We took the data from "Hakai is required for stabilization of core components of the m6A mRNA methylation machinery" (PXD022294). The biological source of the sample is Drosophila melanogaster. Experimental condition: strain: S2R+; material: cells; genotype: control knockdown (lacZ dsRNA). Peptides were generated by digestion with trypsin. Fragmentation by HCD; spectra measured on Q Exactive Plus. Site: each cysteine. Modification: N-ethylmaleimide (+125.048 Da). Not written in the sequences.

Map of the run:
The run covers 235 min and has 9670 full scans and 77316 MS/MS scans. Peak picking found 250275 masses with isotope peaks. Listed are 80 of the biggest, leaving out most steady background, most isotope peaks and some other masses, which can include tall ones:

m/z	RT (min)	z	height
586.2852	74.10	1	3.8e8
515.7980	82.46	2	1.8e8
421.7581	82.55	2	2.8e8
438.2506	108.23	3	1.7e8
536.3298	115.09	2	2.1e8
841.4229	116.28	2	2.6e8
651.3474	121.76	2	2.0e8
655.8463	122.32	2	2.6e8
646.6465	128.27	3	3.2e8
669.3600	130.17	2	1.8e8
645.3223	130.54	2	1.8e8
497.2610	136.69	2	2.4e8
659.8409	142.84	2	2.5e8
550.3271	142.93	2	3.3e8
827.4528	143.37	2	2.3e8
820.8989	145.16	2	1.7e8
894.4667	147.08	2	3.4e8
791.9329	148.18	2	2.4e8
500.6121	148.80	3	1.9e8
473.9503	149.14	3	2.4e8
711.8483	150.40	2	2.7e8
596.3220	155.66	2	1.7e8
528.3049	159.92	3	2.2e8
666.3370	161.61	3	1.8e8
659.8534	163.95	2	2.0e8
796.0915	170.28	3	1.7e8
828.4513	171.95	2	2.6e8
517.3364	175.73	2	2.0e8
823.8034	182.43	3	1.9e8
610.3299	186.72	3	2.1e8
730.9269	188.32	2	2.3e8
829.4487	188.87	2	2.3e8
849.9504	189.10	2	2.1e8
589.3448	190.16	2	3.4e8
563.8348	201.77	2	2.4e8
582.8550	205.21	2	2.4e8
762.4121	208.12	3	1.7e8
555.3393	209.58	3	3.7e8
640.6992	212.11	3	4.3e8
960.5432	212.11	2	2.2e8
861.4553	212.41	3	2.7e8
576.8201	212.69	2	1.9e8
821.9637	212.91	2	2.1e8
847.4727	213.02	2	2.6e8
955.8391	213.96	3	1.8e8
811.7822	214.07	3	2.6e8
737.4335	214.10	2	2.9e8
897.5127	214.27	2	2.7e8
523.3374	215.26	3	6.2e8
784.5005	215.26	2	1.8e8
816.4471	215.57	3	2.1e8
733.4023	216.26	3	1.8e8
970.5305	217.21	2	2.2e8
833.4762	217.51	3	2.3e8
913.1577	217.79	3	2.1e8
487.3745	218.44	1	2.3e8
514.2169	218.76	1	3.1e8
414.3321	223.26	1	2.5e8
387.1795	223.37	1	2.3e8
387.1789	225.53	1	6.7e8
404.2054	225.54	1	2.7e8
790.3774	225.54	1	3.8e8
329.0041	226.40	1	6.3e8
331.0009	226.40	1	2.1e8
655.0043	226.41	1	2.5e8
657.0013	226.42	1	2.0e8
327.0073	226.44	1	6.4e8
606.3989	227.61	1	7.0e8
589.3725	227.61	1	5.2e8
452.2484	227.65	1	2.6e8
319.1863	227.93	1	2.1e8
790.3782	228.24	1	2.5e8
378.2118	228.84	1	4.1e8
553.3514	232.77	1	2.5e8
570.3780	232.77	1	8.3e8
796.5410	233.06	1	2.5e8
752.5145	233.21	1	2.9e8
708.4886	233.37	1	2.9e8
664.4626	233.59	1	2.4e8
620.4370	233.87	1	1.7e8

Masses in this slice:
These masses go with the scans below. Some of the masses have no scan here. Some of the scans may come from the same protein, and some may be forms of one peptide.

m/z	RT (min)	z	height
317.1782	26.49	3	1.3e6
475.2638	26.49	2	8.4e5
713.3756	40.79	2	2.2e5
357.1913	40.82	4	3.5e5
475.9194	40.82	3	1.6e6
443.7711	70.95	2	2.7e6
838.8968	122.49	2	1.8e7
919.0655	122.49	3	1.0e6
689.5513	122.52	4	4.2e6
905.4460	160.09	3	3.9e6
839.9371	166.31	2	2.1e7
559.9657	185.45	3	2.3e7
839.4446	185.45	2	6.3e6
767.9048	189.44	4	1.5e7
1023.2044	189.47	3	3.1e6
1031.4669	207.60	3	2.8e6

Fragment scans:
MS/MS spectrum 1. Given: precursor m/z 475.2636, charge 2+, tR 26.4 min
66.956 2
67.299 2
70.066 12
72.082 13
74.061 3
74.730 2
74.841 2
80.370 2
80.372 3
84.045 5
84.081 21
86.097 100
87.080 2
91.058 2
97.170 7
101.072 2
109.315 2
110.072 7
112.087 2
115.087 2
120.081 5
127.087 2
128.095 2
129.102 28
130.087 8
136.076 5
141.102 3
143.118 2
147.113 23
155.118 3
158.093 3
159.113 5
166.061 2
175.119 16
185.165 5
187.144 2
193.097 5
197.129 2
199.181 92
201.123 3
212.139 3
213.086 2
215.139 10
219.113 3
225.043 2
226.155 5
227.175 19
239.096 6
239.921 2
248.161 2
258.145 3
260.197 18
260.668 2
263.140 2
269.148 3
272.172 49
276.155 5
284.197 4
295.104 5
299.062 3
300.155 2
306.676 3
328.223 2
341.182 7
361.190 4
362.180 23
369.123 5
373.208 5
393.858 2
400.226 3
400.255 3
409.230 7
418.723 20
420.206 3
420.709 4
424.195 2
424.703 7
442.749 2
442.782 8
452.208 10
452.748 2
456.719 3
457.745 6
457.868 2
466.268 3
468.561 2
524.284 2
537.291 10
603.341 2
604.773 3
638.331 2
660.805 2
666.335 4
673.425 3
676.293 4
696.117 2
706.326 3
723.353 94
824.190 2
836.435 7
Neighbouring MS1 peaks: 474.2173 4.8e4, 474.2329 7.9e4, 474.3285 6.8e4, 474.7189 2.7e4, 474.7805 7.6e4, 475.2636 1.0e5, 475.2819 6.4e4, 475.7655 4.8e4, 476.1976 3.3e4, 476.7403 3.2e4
Peaks accounted for: 175.119 y(1), 272.172 y(2), 409.230 y(3), 537.291 y(4), 269.148 y(4)++, 666.335 y(5), 723.353 y(6), 362.180 y(6)++, 836.435 y(7), 418.723 y(7)++, 227.175 b(2), 284.197 b(3), 158.093 y(1)-NH3, 706.326 y(6)-NH3, 199.181 a(2), 300.155 internal IGE, 70.066 immonium P, 84.045 immonium E-H2O, 86.097 immonium L/I, 101.072 immonium Q, 110.072 immonium H, 112.087 immonium R-NH3
Top candidate: LIGEQHPR
Estimated confidence: very strong, 99%
Source protein: Karst, isoform E (kst, A8JNJ6)

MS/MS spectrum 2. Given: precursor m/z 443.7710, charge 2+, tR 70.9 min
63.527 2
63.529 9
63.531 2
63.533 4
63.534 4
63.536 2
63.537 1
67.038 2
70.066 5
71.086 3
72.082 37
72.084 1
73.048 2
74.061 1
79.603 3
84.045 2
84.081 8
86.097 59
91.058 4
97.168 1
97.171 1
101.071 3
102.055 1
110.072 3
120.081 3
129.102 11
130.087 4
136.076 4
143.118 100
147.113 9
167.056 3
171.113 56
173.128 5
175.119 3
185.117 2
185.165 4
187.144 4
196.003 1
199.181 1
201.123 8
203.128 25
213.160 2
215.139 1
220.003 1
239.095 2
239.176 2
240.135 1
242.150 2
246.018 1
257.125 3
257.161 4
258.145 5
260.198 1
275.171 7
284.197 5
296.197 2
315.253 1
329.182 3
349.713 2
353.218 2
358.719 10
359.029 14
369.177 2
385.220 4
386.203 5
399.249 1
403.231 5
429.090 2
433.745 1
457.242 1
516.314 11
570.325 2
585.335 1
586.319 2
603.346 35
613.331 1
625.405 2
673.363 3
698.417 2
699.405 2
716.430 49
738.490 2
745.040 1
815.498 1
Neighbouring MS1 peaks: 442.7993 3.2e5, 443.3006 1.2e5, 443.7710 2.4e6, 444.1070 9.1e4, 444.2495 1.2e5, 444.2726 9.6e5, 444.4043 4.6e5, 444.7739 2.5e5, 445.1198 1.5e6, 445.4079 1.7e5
Peaks accounted for: 147.113 y(1), 275.171 y(2), 403.231 y(3), 516.314 y(4), 603.346 y(5), 716.430 y(6), 358.719 y(6)++, 815.498 y(7), 171.113 b(2), 284.197 b(3), 129.102 y(1)-H2O, 130.087 y(1)-NH3, 257.161 y(2)-H2O, 258.145 y(2)-NH3, 385.220 y(3)-H2O, 386.203 y(3)-NH3, 585.335 y(5)-H2O, 586.319 y(5)-NH3, 698.417 y(6)-H2O, 699.405 y(6)-NH3, 349.713 y(6)-H2O++, 399.249 y(7)-H2O++, 353.218 b(4)-H2O, 143.118 a(2), 173.128 internal LS-CO, 185.165 internal VL-CO, 201.123 internal LS, 213.160 internal VL, 242.150 internal LQ, 257.125 internal QQ, 329.182 internal SLQ, 457.242 internal SLQQ, 72.082 immonium V, 84.045 immonium Q-NH3, 84.081 immonium K-NH3, 86.097 immonium L/I, 101.071 immonium Q
Top candidate: AVLSLQQK
Estimated confidence: very strong, 99%
Source protein: Karst, isoform E (kst, A8JNJ6)

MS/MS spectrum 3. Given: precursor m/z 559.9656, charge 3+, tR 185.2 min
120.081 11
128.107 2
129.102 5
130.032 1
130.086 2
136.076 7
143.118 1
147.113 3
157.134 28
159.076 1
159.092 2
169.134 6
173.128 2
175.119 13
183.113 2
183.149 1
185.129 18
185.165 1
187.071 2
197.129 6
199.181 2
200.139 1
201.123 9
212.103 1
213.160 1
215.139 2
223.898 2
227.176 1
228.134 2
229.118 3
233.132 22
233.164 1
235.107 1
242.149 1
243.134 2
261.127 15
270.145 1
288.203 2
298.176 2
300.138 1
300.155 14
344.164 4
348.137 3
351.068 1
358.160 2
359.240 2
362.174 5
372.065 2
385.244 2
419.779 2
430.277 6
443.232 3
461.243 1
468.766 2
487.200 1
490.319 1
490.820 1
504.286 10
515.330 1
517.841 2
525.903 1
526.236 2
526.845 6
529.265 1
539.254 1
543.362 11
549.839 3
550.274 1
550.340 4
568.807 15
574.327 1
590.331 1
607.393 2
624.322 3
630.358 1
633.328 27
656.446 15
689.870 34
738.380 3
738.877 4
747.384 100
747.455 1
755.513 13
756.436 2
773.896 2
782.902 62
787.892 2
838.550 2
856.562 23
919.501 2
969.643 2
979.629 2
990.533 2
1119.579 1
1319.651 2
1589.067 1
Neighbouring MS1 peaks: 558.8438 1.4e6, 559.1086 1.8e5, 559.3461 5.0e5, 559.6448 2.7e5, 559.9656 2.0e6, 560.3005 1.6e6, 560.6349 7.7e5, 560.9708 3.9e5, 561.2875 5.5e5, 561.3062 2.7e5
Peaks accounted for: 175.119 y(1), 468.766 y(7)++, 504.286 y(8)++, 568.807 y(9)++, 633.328 y(10)++, 689.870 y(11)++, 747.384 y(12)++, 782.902 y(13)++, 185.129 b(2), 300.155 b(3), 756.436 y(6)-NH3, 919.501 y(7)-NH3, 990.533 y(8)-NH3, 1119.579 y(9)-NH3, 624.322 y(10)-H2O++, 738.380 y(12)-H2O++, 738.877 y(12)-NH3++, 773.896 y(13)-H2O++, 157.134 a(2), 159.076 internal AD-CO, 187.071 internal AD, 199.181 internal LL-CO, 201.123 internal DL-CO, 215.139 internal LE-CO, 227.176 internal LL, 229.118 internal DL, 235.107 internal AY, 243.134 internal LE, 358.160 internal DLE, 487.200 internal DLEE, 136.076 immonium Y
Top candidate: LADLEEAYSELLRR
Estimated confidence: very strong, 99%
Source protein: Karst, isoform E (kst, A8JNJ6)
Looks chimeric with: M(ox)LTVLLAALR/2 at m/z 558.84, with 261.127 b(2), 288.203 y(2), 359.240 y(3), 362.174 b(3), 430.277 y(4), 461.243 b(4), 543.362 y(5), 574.327 b(5), 656.446 y(6), 755.513 y(7), 856.562 y(8), 969.643 y(9)

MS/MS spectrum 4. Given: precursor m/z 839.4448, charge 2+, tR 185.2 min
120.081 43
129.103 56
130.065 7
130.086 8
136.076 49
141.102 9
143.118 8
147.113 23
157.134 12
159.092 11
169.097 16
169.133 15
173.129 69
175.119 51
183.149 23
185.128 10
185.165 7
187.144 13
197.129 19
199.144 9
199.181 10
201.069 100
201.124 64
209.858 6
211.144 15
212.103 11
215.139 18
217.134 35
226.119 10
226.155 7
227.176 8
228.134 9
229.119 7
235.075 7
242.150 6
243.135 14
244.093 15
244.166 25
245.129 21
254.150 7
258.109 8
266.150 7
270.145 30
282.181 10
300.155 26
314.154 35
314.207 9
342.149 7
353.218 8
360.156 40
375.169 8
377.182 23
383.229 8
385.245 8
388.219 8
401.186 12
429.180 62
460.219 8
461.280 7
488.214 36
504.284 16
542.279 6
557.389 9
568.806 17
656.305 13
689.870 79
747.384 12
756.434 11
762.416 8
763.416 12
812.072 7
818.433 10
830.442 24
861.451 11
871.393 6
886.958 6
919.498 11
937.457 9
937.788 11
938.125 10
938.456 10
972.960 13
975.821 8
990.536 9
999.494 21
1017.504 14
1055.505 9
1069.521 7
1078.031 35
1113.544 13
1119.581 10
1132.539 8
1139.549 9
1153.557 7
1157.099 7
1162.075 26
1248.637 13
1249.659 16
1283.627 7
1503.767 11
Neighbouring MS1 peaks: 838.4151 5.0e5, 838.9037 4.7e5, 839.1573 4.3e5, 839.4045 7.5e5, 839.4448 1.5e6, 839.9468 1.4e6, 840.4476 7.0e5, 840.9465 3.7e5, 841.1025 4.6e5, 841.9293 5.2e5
Same neutral mass as scan 3, at another charge and at about the same time. Recurring here: scan 3's b(2), b(3), y(1), y(8)++, y(9)++, y(11)++ and y(12)++.
Peaks accounted for: 175.119 y(1), 557.389 y(4), 504.284 y(8)++, 568.806 y(9)++, 689.870 y(11)++, 747.384 y(12)++, 185.128 b(2), 300.155 b(3), 542.279 b(5), 1503.767 b(13), 756.434 y(6)-NH3, 919.498 y(7)-NH3, 990.536 y(8)-NH3, 1119.581 y(9)-NH3, 157.134 a(2), 830.442 precursor-H2O++, 136.076 immonium Y
Top candidate: LADLEEAYSELLRR
Estimated confidence: strong, 90%
Source protein: Karst, isoform E (kst, A8JNJ6)

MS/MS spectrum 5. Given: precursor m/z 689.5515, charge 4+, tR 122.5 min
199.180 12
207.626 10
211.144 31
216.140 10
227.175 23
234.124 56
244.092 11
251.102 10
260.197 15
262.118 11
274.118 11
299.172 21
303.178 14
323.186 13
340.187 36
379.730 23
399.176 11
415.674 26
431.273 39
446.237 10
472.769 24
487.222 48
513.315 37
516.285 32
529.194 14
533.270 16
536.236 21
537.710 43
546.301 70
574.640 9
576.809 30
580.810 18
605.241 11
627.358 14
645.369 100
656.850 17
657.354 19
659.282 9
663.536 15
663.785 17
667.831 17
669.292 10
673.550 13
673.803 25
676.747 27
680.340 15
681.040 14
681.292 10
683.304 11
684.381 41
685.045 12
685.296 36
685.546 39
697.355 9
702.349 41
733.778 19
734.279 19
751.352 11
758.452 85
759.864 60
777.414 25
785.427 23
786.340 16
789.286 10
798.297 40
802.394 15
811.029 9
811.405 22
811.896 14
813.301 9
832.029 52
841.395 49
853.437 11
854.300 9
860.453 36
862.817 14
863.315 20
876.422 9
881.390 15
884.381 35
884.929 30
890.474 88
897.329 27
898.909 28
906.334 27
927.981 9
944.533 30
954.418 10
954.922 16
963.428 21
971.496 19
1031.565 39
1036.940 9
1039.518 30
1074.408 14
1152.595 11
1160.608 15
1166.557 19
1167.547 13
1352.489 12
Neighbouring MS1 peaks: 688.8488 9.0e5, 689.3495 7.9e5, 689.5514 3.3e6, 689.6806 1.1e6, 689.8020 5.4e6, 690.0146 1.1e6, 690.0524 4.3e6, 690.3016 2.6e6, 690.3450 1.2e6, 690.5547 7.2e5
Peaks accounted for: 303.178 y(2), 431.273 y(3), 216.140 y(3)++, 546.301 y(4), 645.369 y(5), 323.186 y(5)++, 758.452 y(6), 379.730 y(6)++, 944.533 y(7), 472.769 y(7)++, 1031.565 y(8), 516.285 y(8)++, 1160.608 y(9), 580.810 y(9)++, 702.349 y(11)++, 759.864 y(12)++, 841.395 y(13)++, 898.909 y(14)++, 963.428 y(15)++, 1036.940 y(16)++, 786.340 y(18)+++, 832.029 y(19)+++, 262.118 b(2), 399.176 b(3), 536.236 b(4), 683.304 b(5), 415.674 b(6)++, 1074.408 b(8), 537.710 b(8)++, 1352.489 b(10), 676.747 b(10)++, 733.778 b(11)++, 798.297 b(12)++, 862.817 b(13)++, 906.334 b(14)++, 207.626 y(3)-NH3++, 627.358 y(5)-H2O, 751.352 y(12)-NH3++, 954.418 y(15)-H2O++, 954.922 y(15)-NH3++, 529.194 b(8)-NH3++, 789.286 b(12)-H2O++, 854.300 b(13)-NH3++, 897.329 b(14)-H2O++, 234.124 a(2), 673.550 precursor-CH4SO++++, 685.045 precursor-H2O++++, 685.296 precursor-NH3++++, 244.092 internal NE, 274.118 internal SW, 673.803 precursor-CH4SO++++ isotope, 685.546 precursor-NH3++++ isotope, 734.279 b(11)++ isotope, 863.315 b(13)++ isotope
Top candidate: NFHHFM(ox)EDYDNEESWLVDKQR
Estimated confidence: very strong, 99%
Source protein: Karst, isoform E (kst, A8JNJ6)

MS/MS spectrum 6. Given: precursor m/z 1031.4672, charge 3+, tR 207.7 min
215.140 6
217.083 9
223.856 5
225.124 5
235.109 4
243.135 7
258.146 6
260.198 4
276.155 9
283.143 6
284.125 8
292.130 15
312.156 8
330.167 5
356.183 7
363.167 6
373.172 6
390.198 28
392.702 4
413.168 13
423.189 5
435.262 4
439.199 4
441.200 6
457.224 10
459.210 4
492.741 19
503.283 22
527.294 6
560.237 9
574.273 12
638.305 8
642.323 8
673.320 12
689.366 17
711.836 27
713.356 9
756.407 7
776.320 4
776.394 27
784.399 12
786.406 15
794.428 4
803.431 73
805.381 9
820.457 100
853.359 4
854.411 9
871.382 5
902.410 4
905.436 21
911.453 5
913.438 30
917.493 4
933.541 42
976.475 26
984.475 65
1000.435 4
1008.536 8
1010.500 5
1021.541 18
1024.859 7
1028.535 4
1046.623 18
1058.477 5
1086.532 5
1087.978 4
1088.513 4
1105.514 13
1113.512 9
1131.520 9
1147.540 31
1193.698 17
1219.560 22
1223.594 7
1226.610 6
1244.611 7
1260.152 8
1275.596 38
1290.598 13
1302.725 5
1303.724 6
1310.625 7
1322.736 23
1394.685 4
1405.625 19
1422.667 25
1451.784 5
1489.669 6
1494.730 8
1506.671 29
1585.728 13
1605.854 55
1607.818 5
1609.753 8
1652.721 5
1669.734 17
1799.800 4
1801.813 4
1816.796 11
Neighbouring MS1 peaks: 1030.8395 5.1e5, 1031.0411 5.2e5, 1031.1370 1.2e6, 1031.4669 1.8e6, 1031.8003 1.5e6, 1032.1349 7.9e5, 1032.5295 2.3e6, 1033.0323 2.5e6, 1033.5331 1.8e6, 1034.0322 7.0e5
Peaks accounted for: 276.155 y(2), 390.198 y(3), 503.283 y(4), 689.366 y(5), 776.394 y(6), 905.436 y(7), 976.475 y(8), 1105.514 y(9), 1219.560 y(10), 1290.598 y(11), 1405.625 y(12), 1506.671 y(13), 1669.734 y(14), 1816.796 y(15), 527.294 b(4), 642.323 b(5), 713.356 b(6), 784.399 b(7), 392.702 b(7)++, 913.438 b(8), 457.224 b(8)++, 984.475 b(9), 492.741 b(9)++, 1147.540 b(10), 574.273 b(10)++, 1275.596 b(11), 638.305 b(11)++, 1422.667 b(12), 711.836 b(12)++, 1585.728 b(13), 1801.813 b(15), 1058.477 b(18)++, 258.146 y(2)-H2O, 373.172 y(3)-NH3, 1652.721 y(14)-NH3, 215.140 internal LE-CO, 217.083 internal TD, 225.124 internal LE-H2O, 235.109 internal AY, 243.135 internal LE, 292.130 internal YQ, 363.167 internal AYQ, 439.199 internal YQF
Top candidate: RQLEDAAEAYQFYTDANEAESWLNEK with an M+1 precursor
Estimated confidence: very strong, 99%
Source protein: Karst, isoform E (kst, A8JNJ6)

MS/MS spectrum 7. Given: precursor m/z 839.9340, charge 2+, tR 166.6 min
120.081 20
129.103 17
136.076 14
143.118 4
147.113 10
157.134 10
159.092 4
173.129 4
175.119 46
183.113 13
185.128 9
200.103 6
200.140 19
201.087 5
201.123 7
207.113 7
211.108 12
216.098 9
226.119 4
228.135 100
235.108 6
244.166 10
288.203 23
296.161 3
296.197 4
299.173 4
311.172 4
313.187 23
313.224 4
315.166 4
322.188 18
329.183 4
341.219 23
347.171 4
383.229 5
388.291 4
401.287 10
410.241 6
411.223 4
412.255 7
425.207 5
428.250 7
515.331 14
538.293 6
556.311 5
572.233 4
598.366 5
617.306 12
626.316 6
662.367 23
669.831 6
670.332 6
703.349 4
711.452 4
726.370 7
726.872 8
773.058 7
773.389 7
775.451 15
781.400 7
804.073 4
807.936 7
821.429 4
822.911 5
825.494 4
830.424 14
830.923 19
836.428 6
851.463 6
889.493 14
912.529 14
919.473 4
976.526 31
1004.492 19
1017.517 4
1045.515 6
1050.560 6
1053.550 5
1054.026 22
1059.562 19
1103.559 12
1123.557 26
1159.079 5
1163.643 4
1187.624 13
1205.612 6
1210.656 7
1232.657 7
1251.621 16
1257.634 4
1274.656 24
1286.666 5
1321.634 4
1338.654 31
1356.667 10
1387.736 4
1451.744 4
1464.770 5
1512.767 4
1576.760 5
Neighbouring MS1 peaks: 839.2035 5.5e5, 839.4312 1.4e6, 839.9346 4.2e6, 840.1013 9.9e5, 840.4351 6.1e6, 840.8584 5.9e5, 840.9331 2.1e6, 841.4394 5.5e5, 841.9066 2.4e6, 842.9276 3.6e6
Peaks accounted for: 175.119 y(1), 288.203 y(2), 401.287 y(3), 515.331 y(4), 662.367 y(5), 775.451 y(6), 889.493 y(7), 976.526 y(8), 1123.557 y(9), 1251.621 y(10), 626.316 y(10)++, 1338.654 y(11), 669.831 y(11)++, 1451.744 y(12), 726.370 y(12)++, 228.135 b(2), 341.219 b(3), 428.250 b(4), 556.311 b(5), 703.349 b(6), 598.366 y(5)-CH4SO, 711.452 y(6)-CH4SO, 825.494 y(7)-CH4SO, 912.529 y(8)-CH4SO, 1059.562 y(9)-CH4SO, 1187.624 y(10)-CH4SO, 617.306 y(10)-H2O++, 1274.656 y(11)-CH4SO, 1321.634 y(11)-NH3, 1387.736 y(12)-CH4SO, 211.108 b(2)-NH3, 410.241 b(4)-H2O, 411.223 b(4)-NH3, 538.293 b(5)-H2O, 200.140 a(2), 313.224 a(3), 807.936 precursor-CH4SO++, 830.923 precursor-H2O++, 173.129 internal LS-CO, 183.113 internal LS-H2O, 201.123 internal LS, 216.098 internal SQ, 311.172 internal LSQ-H2O, 315.166 internal NLS, 329.183 internal LSQ, 670.332 y(11)++ isotope, 726.872 y(12)++ isotope
Top candidate: LNLSQM(ox)SNLM(ox)NLLR
Estimated confidence: very strong, 99%
Source protein: Karst, isoform E (kst, A8JNJ6)

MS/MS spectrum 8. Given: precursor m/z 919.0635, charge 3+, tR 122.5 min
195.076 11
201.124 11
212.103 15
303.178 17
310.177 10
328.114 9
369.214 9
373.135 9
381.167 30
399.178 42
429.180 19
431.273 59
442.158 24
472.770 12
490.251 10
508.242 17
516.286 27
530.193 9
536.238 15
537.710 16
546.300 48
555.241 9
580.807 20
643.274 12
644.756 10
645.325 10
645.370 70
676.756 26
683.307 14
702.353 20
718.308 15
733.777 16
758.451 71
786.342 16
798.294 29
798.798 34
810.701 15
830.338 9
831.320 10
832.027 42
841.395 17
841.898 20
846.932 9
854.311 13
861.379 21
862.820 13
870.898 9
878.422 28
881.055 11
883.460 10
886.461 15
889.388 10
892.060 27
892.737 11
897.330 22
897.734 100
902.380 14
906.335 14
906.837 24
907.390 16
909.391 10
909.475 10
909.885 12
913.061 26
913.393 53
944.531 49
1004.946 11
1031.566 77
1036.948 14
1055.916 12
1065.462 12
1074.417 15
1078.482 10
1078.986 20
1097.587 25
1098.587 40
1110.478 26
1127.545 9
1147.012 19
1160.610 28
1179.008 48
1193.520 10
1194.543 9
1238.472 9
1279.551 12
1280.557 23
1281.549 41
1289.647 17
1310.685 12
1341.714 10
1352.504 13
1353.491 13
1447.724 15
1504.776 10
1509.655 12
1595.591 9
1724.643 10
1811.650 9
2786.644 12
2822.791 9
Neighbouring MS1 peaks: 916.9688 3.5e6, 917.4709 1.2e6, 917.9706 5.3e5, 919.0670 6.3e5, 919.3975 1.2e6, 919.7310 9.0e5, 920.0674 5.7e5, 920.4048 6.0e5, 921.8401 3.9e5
Same neutral mass as scan 5, at another charge and at about the same time. Shared peaks include scan 5's y(8)++, y(9), y(9)++, y(11)++, y(13)++, y(16)++, y(18)+++ and y(19)+++.
Peaks accounted for: 303.178 y(2), 431.273 y(3), 546.300 y(4), 645.370 y(5), 758.451 y(6), 944.531 y(7), 472.770 y(7)++, 1031.566 y(8), 516.286 y(8)++, 1160.610 y(9), 580.807 y(9)++, 1289.647 y(10), 645.325 y(10)++, 702.353 y(11)++, 841.395 y(13)++, 1036.948 y(16)++, 1110.478 y(17)++, 1179.008 y(18)++, 786.342 y(18)+++, 832.027 y(19)+++, 881.055 y(20)+++, 399.178 b(3), 536.238 b(4), 683.307 b(5), 830.338 b(6), 1074.417 b(8), 537.710 b(8)++, 1352.504 b(10), 676.756 b(10)++, 733.777 b(11)++, 1595.591 b(12), 798.294 b(12)++, 1724.643 b(13), 862.820 b(13)++, 1811.650 b(14), 906.335 b(14)++, 1055.916 b(16)++, 1004.946 y(16)-CH4SO++, 1078.482 y(17)-CH4SO++, 1147.012 y(18)-CH4SO++, 381.167 b(3)-H2O, 854.311 b(13)-NH3++, 897.330 b(14)-H2O++, 508.242 a(4), 897.734 precursor-CH4SO+++, 913.061 precursor-H2O+++, 913.393 precursor-NH3+++, 373.135 internal NEE, 798.798 b(12)++ isotope, 841.898 y(13)++ isotope, 906.837 b(14)++ isotope, 1078.986 y(17)-CH4SO++ isotope
Top candidate: NFHHFM(ox)EDYDNEESWLVDKQR
Estimated confidence: very strong, 99%
Source protein: Karst, isoform E (kst, A8JNJ6)

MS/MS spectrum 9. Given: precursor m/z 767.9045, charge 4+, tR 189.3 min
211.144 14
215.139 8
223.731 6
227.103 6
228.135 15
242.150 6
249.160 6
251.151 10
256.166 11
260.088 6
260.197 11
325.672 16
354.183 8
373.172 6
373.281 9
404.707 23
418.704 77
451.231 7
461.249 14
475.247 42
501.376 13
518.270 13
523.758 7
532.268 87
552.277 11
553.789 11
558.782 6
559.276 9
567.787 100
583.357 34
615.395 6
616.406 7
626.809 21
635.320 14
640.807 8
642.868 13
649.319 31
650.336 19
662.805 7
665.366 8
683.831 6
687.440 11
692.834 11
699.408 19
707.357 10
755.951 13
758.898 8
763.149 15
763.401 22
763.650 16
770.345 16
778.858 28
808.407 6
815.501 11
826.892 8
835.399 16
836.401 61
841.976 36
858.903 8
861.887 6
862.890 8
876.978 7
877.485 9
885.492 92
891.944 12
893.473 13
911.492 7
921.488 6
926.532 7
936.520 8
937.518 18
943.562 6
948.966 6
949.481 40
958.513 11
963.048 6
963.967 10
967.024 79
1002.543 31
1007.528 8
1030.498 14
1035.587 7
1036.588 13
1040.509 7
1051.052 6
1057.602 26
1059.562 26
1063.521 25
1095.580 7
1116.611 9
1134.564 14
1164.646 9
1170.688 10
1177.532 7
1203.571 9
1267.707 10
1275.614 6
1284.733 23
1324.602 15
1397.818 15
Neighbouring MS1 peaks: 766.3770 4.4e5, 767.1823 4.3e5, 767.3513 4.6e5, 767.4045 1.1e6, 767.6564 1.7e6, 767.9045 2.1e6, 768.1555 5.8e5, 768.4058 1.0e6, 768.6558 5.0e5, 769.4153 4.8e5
Peaks accounted for: 260.197 y(2), 373.281 y(3), 501.376 y(4), 616.406 y(5), 687.440 y(6), 815.501 y(7), 943.562 y(8), 1057.602 y(9), 1170.688 y(10), 1284.733 y(11), 642.868 y(11)++, 1397.818 y(12), 699.408 y(12)++, 755.951 y(13)++, 841.976 y(15)++, 885.492 y(16)++, 967.024 y(17)++, 1002.543 y(18)++, 1059.562 y(19)++, 650.336 b(5), 325.672 b(5)++, 707.357 b(6), 354.183 b(6)++, 836.401 b(7), 418.704 b(7)++, 949.481 b(8), 475.247 b(8)++, 1063.521 b(9), 532.268 b(9)++, 1134.564 b(10), 567.787 b(10)++, 649.319 b(11)++, 692.834 b(12)++, 778.858 b(14)++, 835.399 b(15)++, 891.944 b(16)++, 948.966 b(17)++, 926.532 y(8)-NH3, 1267.707 y(11)-NH3, 876.978 y(16)-NH3++, 958.513 y(17)-NH3++, 1051.052 y(19)-NH3++, 523.758 b(9)-NH3++, 558.782 b(10)-H2O++, 559.276 b(10)-NH3++, 640.807 b(11)-NH3++, 683.831 b(12)-H2O++, 770.345 b(14)-NH3++, 826.892 b(15)-NH3++, 808.407 a(7), 921.488 a(8), 763.149 precursor-NH3++++, 228.135 internal LN, 242.150 internal LQ, 260.088 internal SGD, 373.172 internal SGDI, 763.401 precursor-NH3++++ isotope, 763.650 precursor-NH3++++ 2nd isotope, 877.485 y(16)-NH3++ isotope
Top candidate: HRDLQGELNAYSGDILNLNQQADKLIK with an M+2 precursor
Estimated confidence: very strong, 99%
Source protein: Karst, isoform E (kst, A8JNJ6)

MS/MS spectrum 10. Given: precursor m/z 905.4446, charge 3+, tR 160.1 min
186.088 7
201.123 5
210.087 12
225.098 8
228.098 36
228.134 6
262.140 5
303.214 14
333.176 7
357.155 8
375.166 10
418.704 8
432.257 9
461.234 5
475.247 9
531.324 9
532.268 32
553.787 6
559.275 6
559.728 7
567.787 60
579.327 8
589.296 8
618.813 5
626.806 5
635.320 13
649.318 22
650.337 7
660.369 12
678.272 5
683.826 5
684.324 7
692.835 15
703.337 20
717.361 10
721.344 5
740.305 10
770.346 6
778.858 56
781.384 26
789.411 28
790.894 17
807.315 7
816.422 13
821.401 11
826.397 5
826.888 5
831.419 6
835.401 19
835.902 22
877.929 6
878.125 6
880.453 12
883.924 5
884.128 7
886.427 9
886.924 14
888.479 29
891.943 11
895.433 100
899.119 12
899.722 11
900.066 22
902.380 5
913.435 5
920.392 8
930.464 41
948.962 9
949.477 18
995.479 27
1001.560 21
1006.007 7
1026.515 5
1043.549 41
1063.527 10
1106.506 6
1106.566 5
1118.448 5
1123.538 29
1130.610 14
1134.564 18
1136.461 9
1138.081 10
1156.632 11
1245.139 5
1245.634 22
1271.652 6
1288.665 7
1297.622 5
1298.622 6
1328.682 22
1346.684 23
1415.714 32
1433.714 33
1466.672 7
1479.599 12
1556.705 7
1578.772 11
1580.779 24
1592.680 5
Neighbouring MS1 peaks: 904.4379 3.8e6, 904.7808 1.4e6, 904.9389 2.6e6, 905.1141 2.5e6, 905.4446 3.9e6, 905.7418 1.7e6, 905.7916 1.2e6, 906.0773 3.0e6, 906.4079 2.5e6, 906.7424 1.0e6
Peaks accounted for: 262.140 y(2), 333.176 y(3), 461.234 y(4), 589.296 y(5), 703.337 y(6), 816.422 y(7), 930.464 y(8), 1043.549 y(9), 1156.632 y(10), 1271.652 y(11), 1328.682 y(12), 1415.714 y(13), 1578.772 y(14), 650.337 b(5), 418.704 b(7)++, 949.477 b(8), 475.247 b(8)++, 1063.527 b(9), 532.268 b(9)++, 1134.564 b(10), 567.787 b(10)++, 1297.622 b(11), 649.318 b(11)++, 692.835 b(12)++, 721.344 b(13)++, 1556.705 b(14), 778.858 b(14)++, 835.401 b(15)++, 891.943 b(16)++, 948.962 b(17)++, 913.435 y(8)-NH3, 1026.515 y(9)-NH3, 781.384 y(14)-NH3++, 559.275 b(10)-NH3++, 683.826 b(12)-H2O++, 684.324 b(12)-NH3++, 770.346 b(14)-NH3++, 826.397 b(15)-H2O++, 826.888 b(15)-NH3++, 1106.566 a(10), 186.088 internal QG, 228.134 internal LN, 835.902 b(15)++ isotope, 1298.622 b(11) isotope
Top candidate: HRDLQGELNAYSGDILNLNQQADK with an M+2 precursor
Estimated confidence: strong, 90%
Source protein: Karst, isoform E (kst, A8JNJ6)

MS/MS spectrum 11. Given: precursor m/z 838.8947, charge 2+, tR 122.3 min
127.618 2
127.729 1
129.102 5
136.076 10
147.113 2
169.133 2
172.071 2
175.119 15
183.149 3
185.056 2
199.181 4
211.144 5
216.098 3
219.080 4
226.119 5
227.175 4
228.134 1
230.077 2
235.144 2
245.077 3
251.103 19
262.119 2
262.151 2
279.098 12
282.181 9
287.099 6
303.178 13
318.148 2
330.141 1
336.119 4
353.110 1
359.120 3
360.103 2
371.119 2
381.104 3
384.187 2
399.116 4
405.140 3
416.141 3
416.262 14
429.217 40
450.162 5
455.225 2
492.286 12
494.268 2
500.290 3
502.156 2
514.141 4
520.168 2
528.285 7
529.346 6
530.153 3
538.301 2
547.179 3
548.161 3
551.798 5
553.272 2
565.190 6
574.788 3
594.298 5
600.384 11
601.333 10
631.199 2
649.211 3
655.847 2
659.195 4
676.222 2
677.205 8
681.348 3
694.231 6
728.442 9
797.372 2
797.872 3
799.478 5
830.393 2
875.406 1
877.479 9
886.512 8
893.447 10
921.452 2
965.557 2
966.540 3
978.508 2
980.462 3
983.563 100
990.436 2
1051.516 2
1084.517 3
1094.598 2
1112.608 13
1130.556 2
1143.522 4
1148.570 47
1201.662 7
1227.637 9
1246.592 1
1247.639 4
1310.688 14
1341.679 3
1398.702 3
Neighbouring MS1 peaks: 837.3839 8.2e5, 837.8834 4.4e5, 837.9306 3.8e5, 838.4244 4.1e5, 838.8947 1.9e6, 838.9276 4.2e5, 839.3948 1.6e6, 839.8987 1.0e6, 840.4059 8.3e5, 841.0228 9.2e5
Peaks accounted for: 175.119 y(1), 303.178 y(2), 416.262 y(3), 529.346 y(4), 600.384 y(5), 728.442 y(6), 799.478 y(7), 886.512 y(8), 983.563 y(9), 492.286 y(9)++, 1112.608 y(10), 1227.637 y(11), 1341.679 y(12), 1398.702 y(13), 279.098 b(2), 336.119 b(3), 450.162 b(4), 565.190 b(5), 694.231 b(6), 965.557 y(9)-H2O, 966.540 y(9)-NH3, 1094.598 y(10)-H2O, 547.179 b(5)-H2O, 548.161 b(5)-NH3, 676.222 b(6)-H2O, 677.205 b(6)-NH3, 251.103 a(2), 830.393 precursor-NH3++, 172.071 internal GN, 199.181 internal LL-CO, 227.175 internal LL, 230.077 internal ND, 245.077 internal DE, 287.099 internal GND, 359.120 internal NDE, 384.187 internal PSAQ, 416.141 internal GNDE, 455.225 internal PSAQA, 136.076 immonium Y
Top candidate: DYGNDEPSAQALLQR
Estimated confidence: very strong, 99%
Source protein: Karst, isoform E (kst, A8JNJ6)

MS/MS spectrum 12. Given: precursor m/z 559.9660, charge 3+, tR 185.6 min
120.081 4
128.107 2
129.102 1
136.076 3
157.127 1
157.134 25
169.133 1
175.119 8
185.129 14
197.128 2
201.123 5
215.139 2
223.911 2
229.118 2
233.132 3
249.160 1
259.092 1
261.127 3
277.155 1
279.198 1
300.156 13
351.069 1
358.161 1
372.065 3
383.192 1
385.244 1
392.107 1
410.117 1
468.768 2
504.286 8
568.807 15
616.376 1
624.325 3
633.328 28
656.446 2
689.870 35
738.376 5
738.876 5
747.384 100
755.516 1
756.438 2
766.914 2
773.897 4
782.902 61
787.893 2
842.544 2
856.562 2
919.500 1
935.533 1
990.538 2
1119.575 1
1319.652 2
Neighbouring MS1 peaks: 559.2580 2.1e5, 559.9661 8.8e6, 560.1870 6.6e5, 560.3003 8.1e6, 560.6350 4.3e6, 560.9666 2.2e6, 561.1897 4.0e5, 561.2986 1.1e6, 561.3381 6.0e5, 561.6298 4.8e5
The same neutral mass as scan 4, in a different charge state and at about the same time. Recurring here: scan 4's b(2), b(3), y(1), y(8)++, y(9)++, y(11)++ and y(12)++.
Peaks accounted for: 175.119 y(1), 279.198 y(4)++, 468.768 y(7)++, 504.286 y(8)++, 568.807 y(9)++, 633.328 y(10)++, 689.870 y(11)++, 747.384 y(12)++, 782.902 y(13)++, 185.129 b(2), 300.156 b(3), 756.438 y(6)-NH3, 919.500 y(7)-NH3, 990.538 y(8)-NH3, 1119.575 y(9)-NH3, 624.325 y(10)-H2O++, 738.376 y(12)-H2O++, 738.876 y(12)-NH3++, 773.897 y(13)-H2O++, 157.134 a(2), 201.123 internal DL-CO, 229.118 internal DL, 259.092 internal EE, 358.161 internal DLE, 136.076 immonium Y
Top candidate: LADLEEAYSELLRR
Estimated confidence: very strong, 99%
Source protein: Karst, isoform E (kst, A8JNJ6)

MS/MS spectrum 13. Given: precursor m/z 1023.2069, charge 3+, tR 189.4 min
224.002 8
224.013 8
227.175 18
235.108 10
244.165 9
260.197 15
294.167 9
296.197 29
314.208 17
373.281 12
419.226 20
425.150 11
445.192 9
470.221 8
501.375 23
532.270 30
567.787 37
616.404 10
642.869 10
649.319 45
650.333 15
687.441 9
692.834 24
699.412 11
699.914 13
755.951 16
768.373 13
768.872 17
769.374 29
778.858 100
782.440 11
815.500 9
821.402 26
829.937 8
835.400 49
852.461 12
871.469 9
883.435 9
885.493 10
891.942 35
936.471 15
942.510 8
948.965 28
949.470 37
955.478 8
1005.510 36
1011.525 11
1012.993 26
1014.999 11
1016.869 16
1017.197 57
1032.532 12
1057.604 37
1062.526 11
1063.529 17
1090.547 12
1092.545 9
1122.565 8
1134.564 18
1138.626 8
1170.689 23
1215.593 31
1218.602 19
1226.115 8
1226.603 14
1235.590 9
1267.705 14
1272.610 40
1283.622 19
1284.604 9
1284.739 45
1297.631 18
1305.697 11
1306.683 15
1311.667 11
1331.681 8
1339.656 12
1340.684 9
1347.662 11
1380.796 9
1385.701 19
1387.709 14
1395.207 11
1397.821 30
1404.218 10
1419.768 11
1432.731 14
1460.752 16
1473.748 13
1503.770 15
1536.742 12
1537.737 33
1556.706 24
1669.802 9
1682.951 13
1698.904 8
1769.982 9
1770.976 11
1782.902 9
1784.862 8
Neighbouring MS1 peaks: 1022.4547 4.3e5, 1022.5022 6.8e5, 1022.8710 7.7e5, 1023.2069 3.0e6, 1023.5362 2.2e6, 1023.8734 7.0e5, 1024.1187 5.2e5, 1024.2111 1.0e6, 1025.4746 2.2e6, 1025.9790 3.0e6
Peaks accounted for: 260.197 y(2), 373.281 y(3), 501.375 y(4), 616.404 y(5), 687.441 y(6), 815.500 y(7), 1057.604 y(9), 1170.689 y(10), 1284.739 y(11), 642.869 y(11)++, 1397.821 y(12), 699.412 y(12)++, 755.951 y(13)++, 1682.951 y(15), 1769.982 y(16), 885.493 y(16)++, 294.167 b(2), 650.333 b(5), 1063.529 b(9), 532.270 b(9)++, 1134.564 b(10), 567.787 b(10)++, 1297.631 b(11), 649.319 b(11)++, 692.834 b(12)++, 1556.706 b(14), 778.858 b(14)++, 1669.802 b(15), 835.400 b(15)++, 1782.902 b(16), 891.942 b(16)++, 948.965 b(17)++, 1005.510 b(18)++, 1062.526 b(19)++, 1226.115 b(22)++, 1283.622 b(23)++, 1347.662 b(24)++, 1404.218 b(25)++, 1460.752 b(26)++, 1267.705 y(11)-NH3, 1380.796 y(12)-NH3, 883.435 b(16)-NH3++, 1395.207 b(25)-H2O++, 1016.869 precursor-H2O+++, 1017.197 precursor-NH3+++, 227.175 internal IL, 235.108 internal AY, 699.914 y(12)++ isotope, 949.470 b(17)++ isotope, 1770.976 y(16) isotope
Top candidate: HRDLQGELNAYSGDILNLNQQADKLIK with an M+1 precursor
Estimated confidence: very strong, 99%
Source protein: Karst, isoform E (kst, A8JNJ6)

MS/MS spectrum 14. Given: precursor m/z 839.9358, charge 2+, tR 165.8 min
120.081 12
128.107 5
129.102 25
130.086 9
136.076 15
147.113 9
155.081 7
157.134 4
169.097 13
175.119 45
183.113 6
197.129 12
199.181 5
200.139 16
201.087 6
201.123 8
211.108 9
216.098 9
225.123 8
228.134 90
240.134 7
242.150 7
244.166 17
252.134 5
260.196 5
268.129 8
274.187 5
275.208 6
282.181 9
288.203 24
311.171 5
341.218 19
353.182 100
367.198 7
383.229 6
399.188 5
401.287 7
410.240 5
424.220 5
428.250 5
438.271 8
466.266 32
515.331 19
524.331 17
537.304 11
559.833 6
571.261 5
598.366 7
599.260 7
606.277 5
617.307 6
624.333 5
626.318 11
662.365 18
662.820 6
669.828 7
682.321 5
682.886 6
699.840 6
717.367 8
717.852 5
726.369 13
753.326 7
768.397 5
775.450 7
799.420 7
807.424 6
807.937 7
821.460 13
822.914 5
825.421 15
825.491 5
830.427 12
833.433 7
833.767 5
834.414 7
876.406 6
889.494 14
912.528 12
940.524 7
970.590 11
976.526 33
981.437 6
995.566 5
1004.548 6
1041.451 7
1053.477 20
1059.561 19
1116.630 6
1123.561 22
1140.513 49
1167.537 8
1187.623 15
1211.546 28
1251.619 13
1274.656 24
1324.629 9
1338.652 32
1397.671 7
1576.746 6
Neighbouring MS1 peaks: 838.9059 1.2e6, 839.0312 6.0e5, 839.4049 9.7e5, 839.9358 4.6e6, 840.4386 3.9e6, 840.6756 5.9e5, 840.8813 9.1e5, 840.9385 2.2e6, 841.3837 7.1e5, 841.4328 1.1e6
The same precursor as scan 7. Shared peaks include scan 7's y(7), y(8), y(9), y(10), y(10)++, y(11), y(11)++ and y(12)++.
Peaks accounted for: 175.119 y(1), 288.203 y(2), 401.287 y(3), 515.331 y(4), 662.365 y(5), 775.450 y(6), 889.494 y(7), 976.526 y(8), 1123.561 y(9), 1251.619 y(10), 626.318 y(10)++, 1338.652 y(11), 669.828 y(11)++, 726.369 y(12)++, 228.134 b(2), 341.218 b(3), 428.250 b(4), 598.366 y(5)-CH4SO, 825.491 y(7)-CH4SO, 912.528 y(8)-CH4SO, 1059.561 y(9)-CH4SO, 1187.623 y(10)-CH4SO, 617.307 y(10)-H2O++, 1274.656 y(11)-CH4SO, 717.367 y(12)-H2O++, 717.852 y(12)-NH3++, 211.108 b(2)-NH3, 410.240 b(4)-H2O, 200.139 a(2), 807.937 precursor-CH4SO++
Top candidate: LNLSQM(ox)SNLM(ox)NLLR
Estimated confidence: very strong, 99%
Source protein: Karst, isoform E (kst, A8JNJ6)

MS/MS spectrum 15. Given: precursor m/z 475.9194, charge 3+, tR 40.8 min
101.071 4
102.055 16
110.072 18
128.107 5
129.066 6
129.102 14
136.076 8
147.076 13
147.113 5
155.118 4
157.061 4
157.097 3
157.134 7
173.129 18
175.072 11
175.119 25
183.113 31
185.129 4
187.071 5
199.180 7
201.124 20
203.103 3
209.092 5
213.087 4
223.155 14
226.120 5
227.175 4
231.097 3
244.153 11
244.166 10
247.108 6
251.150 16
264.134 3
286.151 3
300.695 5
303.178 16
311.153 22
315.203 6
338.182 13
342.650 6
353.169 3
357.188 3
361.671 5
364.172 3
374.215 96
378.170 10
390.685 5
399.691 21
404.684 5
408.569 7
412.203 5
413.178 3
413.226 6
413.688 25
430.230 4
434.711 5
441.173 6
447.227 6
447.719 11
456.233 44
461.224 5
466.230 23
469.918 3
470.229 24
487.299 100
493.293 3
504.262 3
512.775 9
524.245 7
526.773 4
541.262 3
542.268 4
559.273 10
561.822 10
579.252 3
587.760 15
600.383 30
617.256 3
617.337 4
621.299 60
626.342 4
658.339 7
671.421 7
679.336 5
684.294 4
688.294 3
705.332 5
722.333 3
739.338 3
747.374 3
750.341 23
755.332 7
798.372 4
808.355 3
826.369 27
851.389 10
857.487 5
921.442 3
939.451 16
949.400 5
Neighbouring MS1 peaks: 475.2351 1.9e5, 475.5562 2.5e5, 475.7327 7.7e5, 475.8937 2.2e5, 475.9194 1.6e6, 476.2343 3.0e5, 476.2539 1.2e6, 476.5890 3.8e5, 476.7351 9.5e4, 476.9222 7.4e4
Peaks accounted for: 175.119 y(1), 303.178 y(2), 374.215 y(3), 487.299 y(4), 244.153 y(4)++, 600.383 y(5), 300.695 y(5)++, 671.421 y(6), 857.487 y(8), 493.293 y(9)++, 561.822 y(10)++, 626.342 y(11)++, 175.072 b(2), 441.173 b(4), 684.294 b(6), 342.650 b(6)++, 755.332 b(7), 378.170 b(7)++, 826.369 b(8), 413.688 b(8)++, 939.451 b(9), 470.229 b(9)++, 526.773 b(10)++, 286.151 y(2)-NH3, 357.188 y(3)-NH3, 617.337 y(11)-H2O++, 157.061 b(2)-H2O, 808.355 b(8)-H2O, 404.684 b(8)-H2O++, 921.442 b(9)-H2O, 461.224 b(9)-H2O++, 147.076 a(2), 413.178 a(4), 798.372 a(8), 469.918 precursor-H2O+++, 157.134 internal AL-CO, 185.129 internal AL, 187.071 internal DA, 199.180 internal LL-CO, 227.175 internal LL, 101.071 immonium Q, 102.055 immonium E, 110.072 immonium H
Top candidate: SSEHKDAALLAQR
Estimated confidence: very strong, 99%
Source protein: Karst, isoform E (kst, A8JNJ6)
Looks chimeric with: VTEPGEYR/2 at m/z 475.73, with 201.124 b(2), 338.182 y(2), 524.245 y(4), 621.299 y(5), 750.341 y(6), 851.389 y(7)

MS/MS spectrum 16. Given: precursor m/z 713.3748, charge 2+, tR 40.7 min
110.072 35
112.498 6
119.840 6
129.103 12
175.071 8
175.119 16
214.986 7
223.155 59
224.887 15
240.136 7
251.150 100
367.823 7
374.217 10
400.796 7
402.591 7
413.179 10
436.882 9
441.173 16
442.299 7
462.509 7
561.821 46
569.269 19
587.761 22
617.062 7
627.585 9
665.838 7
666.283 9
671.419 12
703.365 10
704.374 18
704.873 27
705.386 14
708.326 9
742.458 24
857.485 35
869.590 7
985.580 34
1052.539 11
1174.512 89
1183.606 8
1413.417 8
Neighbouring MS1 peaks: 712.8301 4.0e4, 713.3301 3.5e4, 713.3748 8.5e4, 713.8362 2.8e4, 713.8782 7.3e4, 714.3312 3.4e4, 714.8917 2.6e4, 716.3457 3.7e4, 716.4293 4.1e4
The same neutral mass as scan 15, at another charge and at about the same time. The peaks in common include scan 15's b(2), b(4), y(1), y(3), y(6), y(8) and y(10)++.
Peaks accounted for: 175.119 y(1), 374.217 y(3), 671.419 y(6), 742.458 y(7), 857.485 y(8), 985.580 y(9), 561.821 y(10)++, 175.071 b(2), 441.173 b(4), 569.269 b(5), 1052.539 b(10), 666.283 b(6)-H2O, 413.179 a(4), 704.374 precursor-H2O++, 110.072 immonium H, 704.873 precursor-H2O++ isotope
Top candidate: SSEHKDAALLAQR
Estimated confidence: very strong, 99%
Source protein: Karst, isoform E (kst, A8JNJ6)

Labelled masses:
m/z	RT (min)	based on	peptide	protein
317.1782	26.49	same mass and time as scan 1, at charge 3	LIGEQHPR	kst
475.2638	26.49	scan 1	LIGEQHPR	kst
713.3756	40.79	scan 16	SSEHKDAALLAQR	kst
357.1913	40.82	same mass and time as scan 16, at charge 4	SSEHKDAALLAQR	kst
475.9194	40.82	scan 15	SSEHKDAALLAQR	kst
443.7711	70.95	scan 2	AVLSLQQK	kst
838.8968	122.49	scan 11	DYGNDEPSAQALLQR	kst
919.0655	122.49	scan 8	NFHHFM(ox)EDYDNEESWLVDKQR	kst
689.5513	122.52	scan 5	NFHHFM(ox)EDYDNEESWLVDKQR	kst
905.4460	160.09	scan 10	HRDLQGELNAYSGDILNLNQQADK with an M+2 precursor	kst
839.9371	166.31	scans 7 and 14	LNLSQM(ox)SNLM(ox)NLLR	kst
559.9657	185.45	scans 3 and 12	LADLEEAYSELLRR	kst
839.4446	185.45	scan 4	LADLEEAYSELLRR	kst
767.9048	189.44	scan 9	HRDLQGELNAYSGDILNLNQQADKLIK with an M+2 precursor	kst
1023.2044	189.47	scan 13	HRDLQGELNAYSGDILNLNQQADKLIK with an M+1 precursor	kst
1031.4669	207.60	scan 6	RQLEDAAEAYQFYTDANEAESWLNEK with an M+1 precursor	kst

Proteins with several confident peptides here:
- Scans 1, 2, 3, 4, 5, 6, 7, 8, 9, 10, 11, 12, 13, 14, 15 and 16: 10 peptides of Karst, isoform E (kst, A8JNJ6). These scans cover residues 544-557, 618-644, 657-677, 690-697, 722-729, 756-781 and 789-830 of its 4337 residues.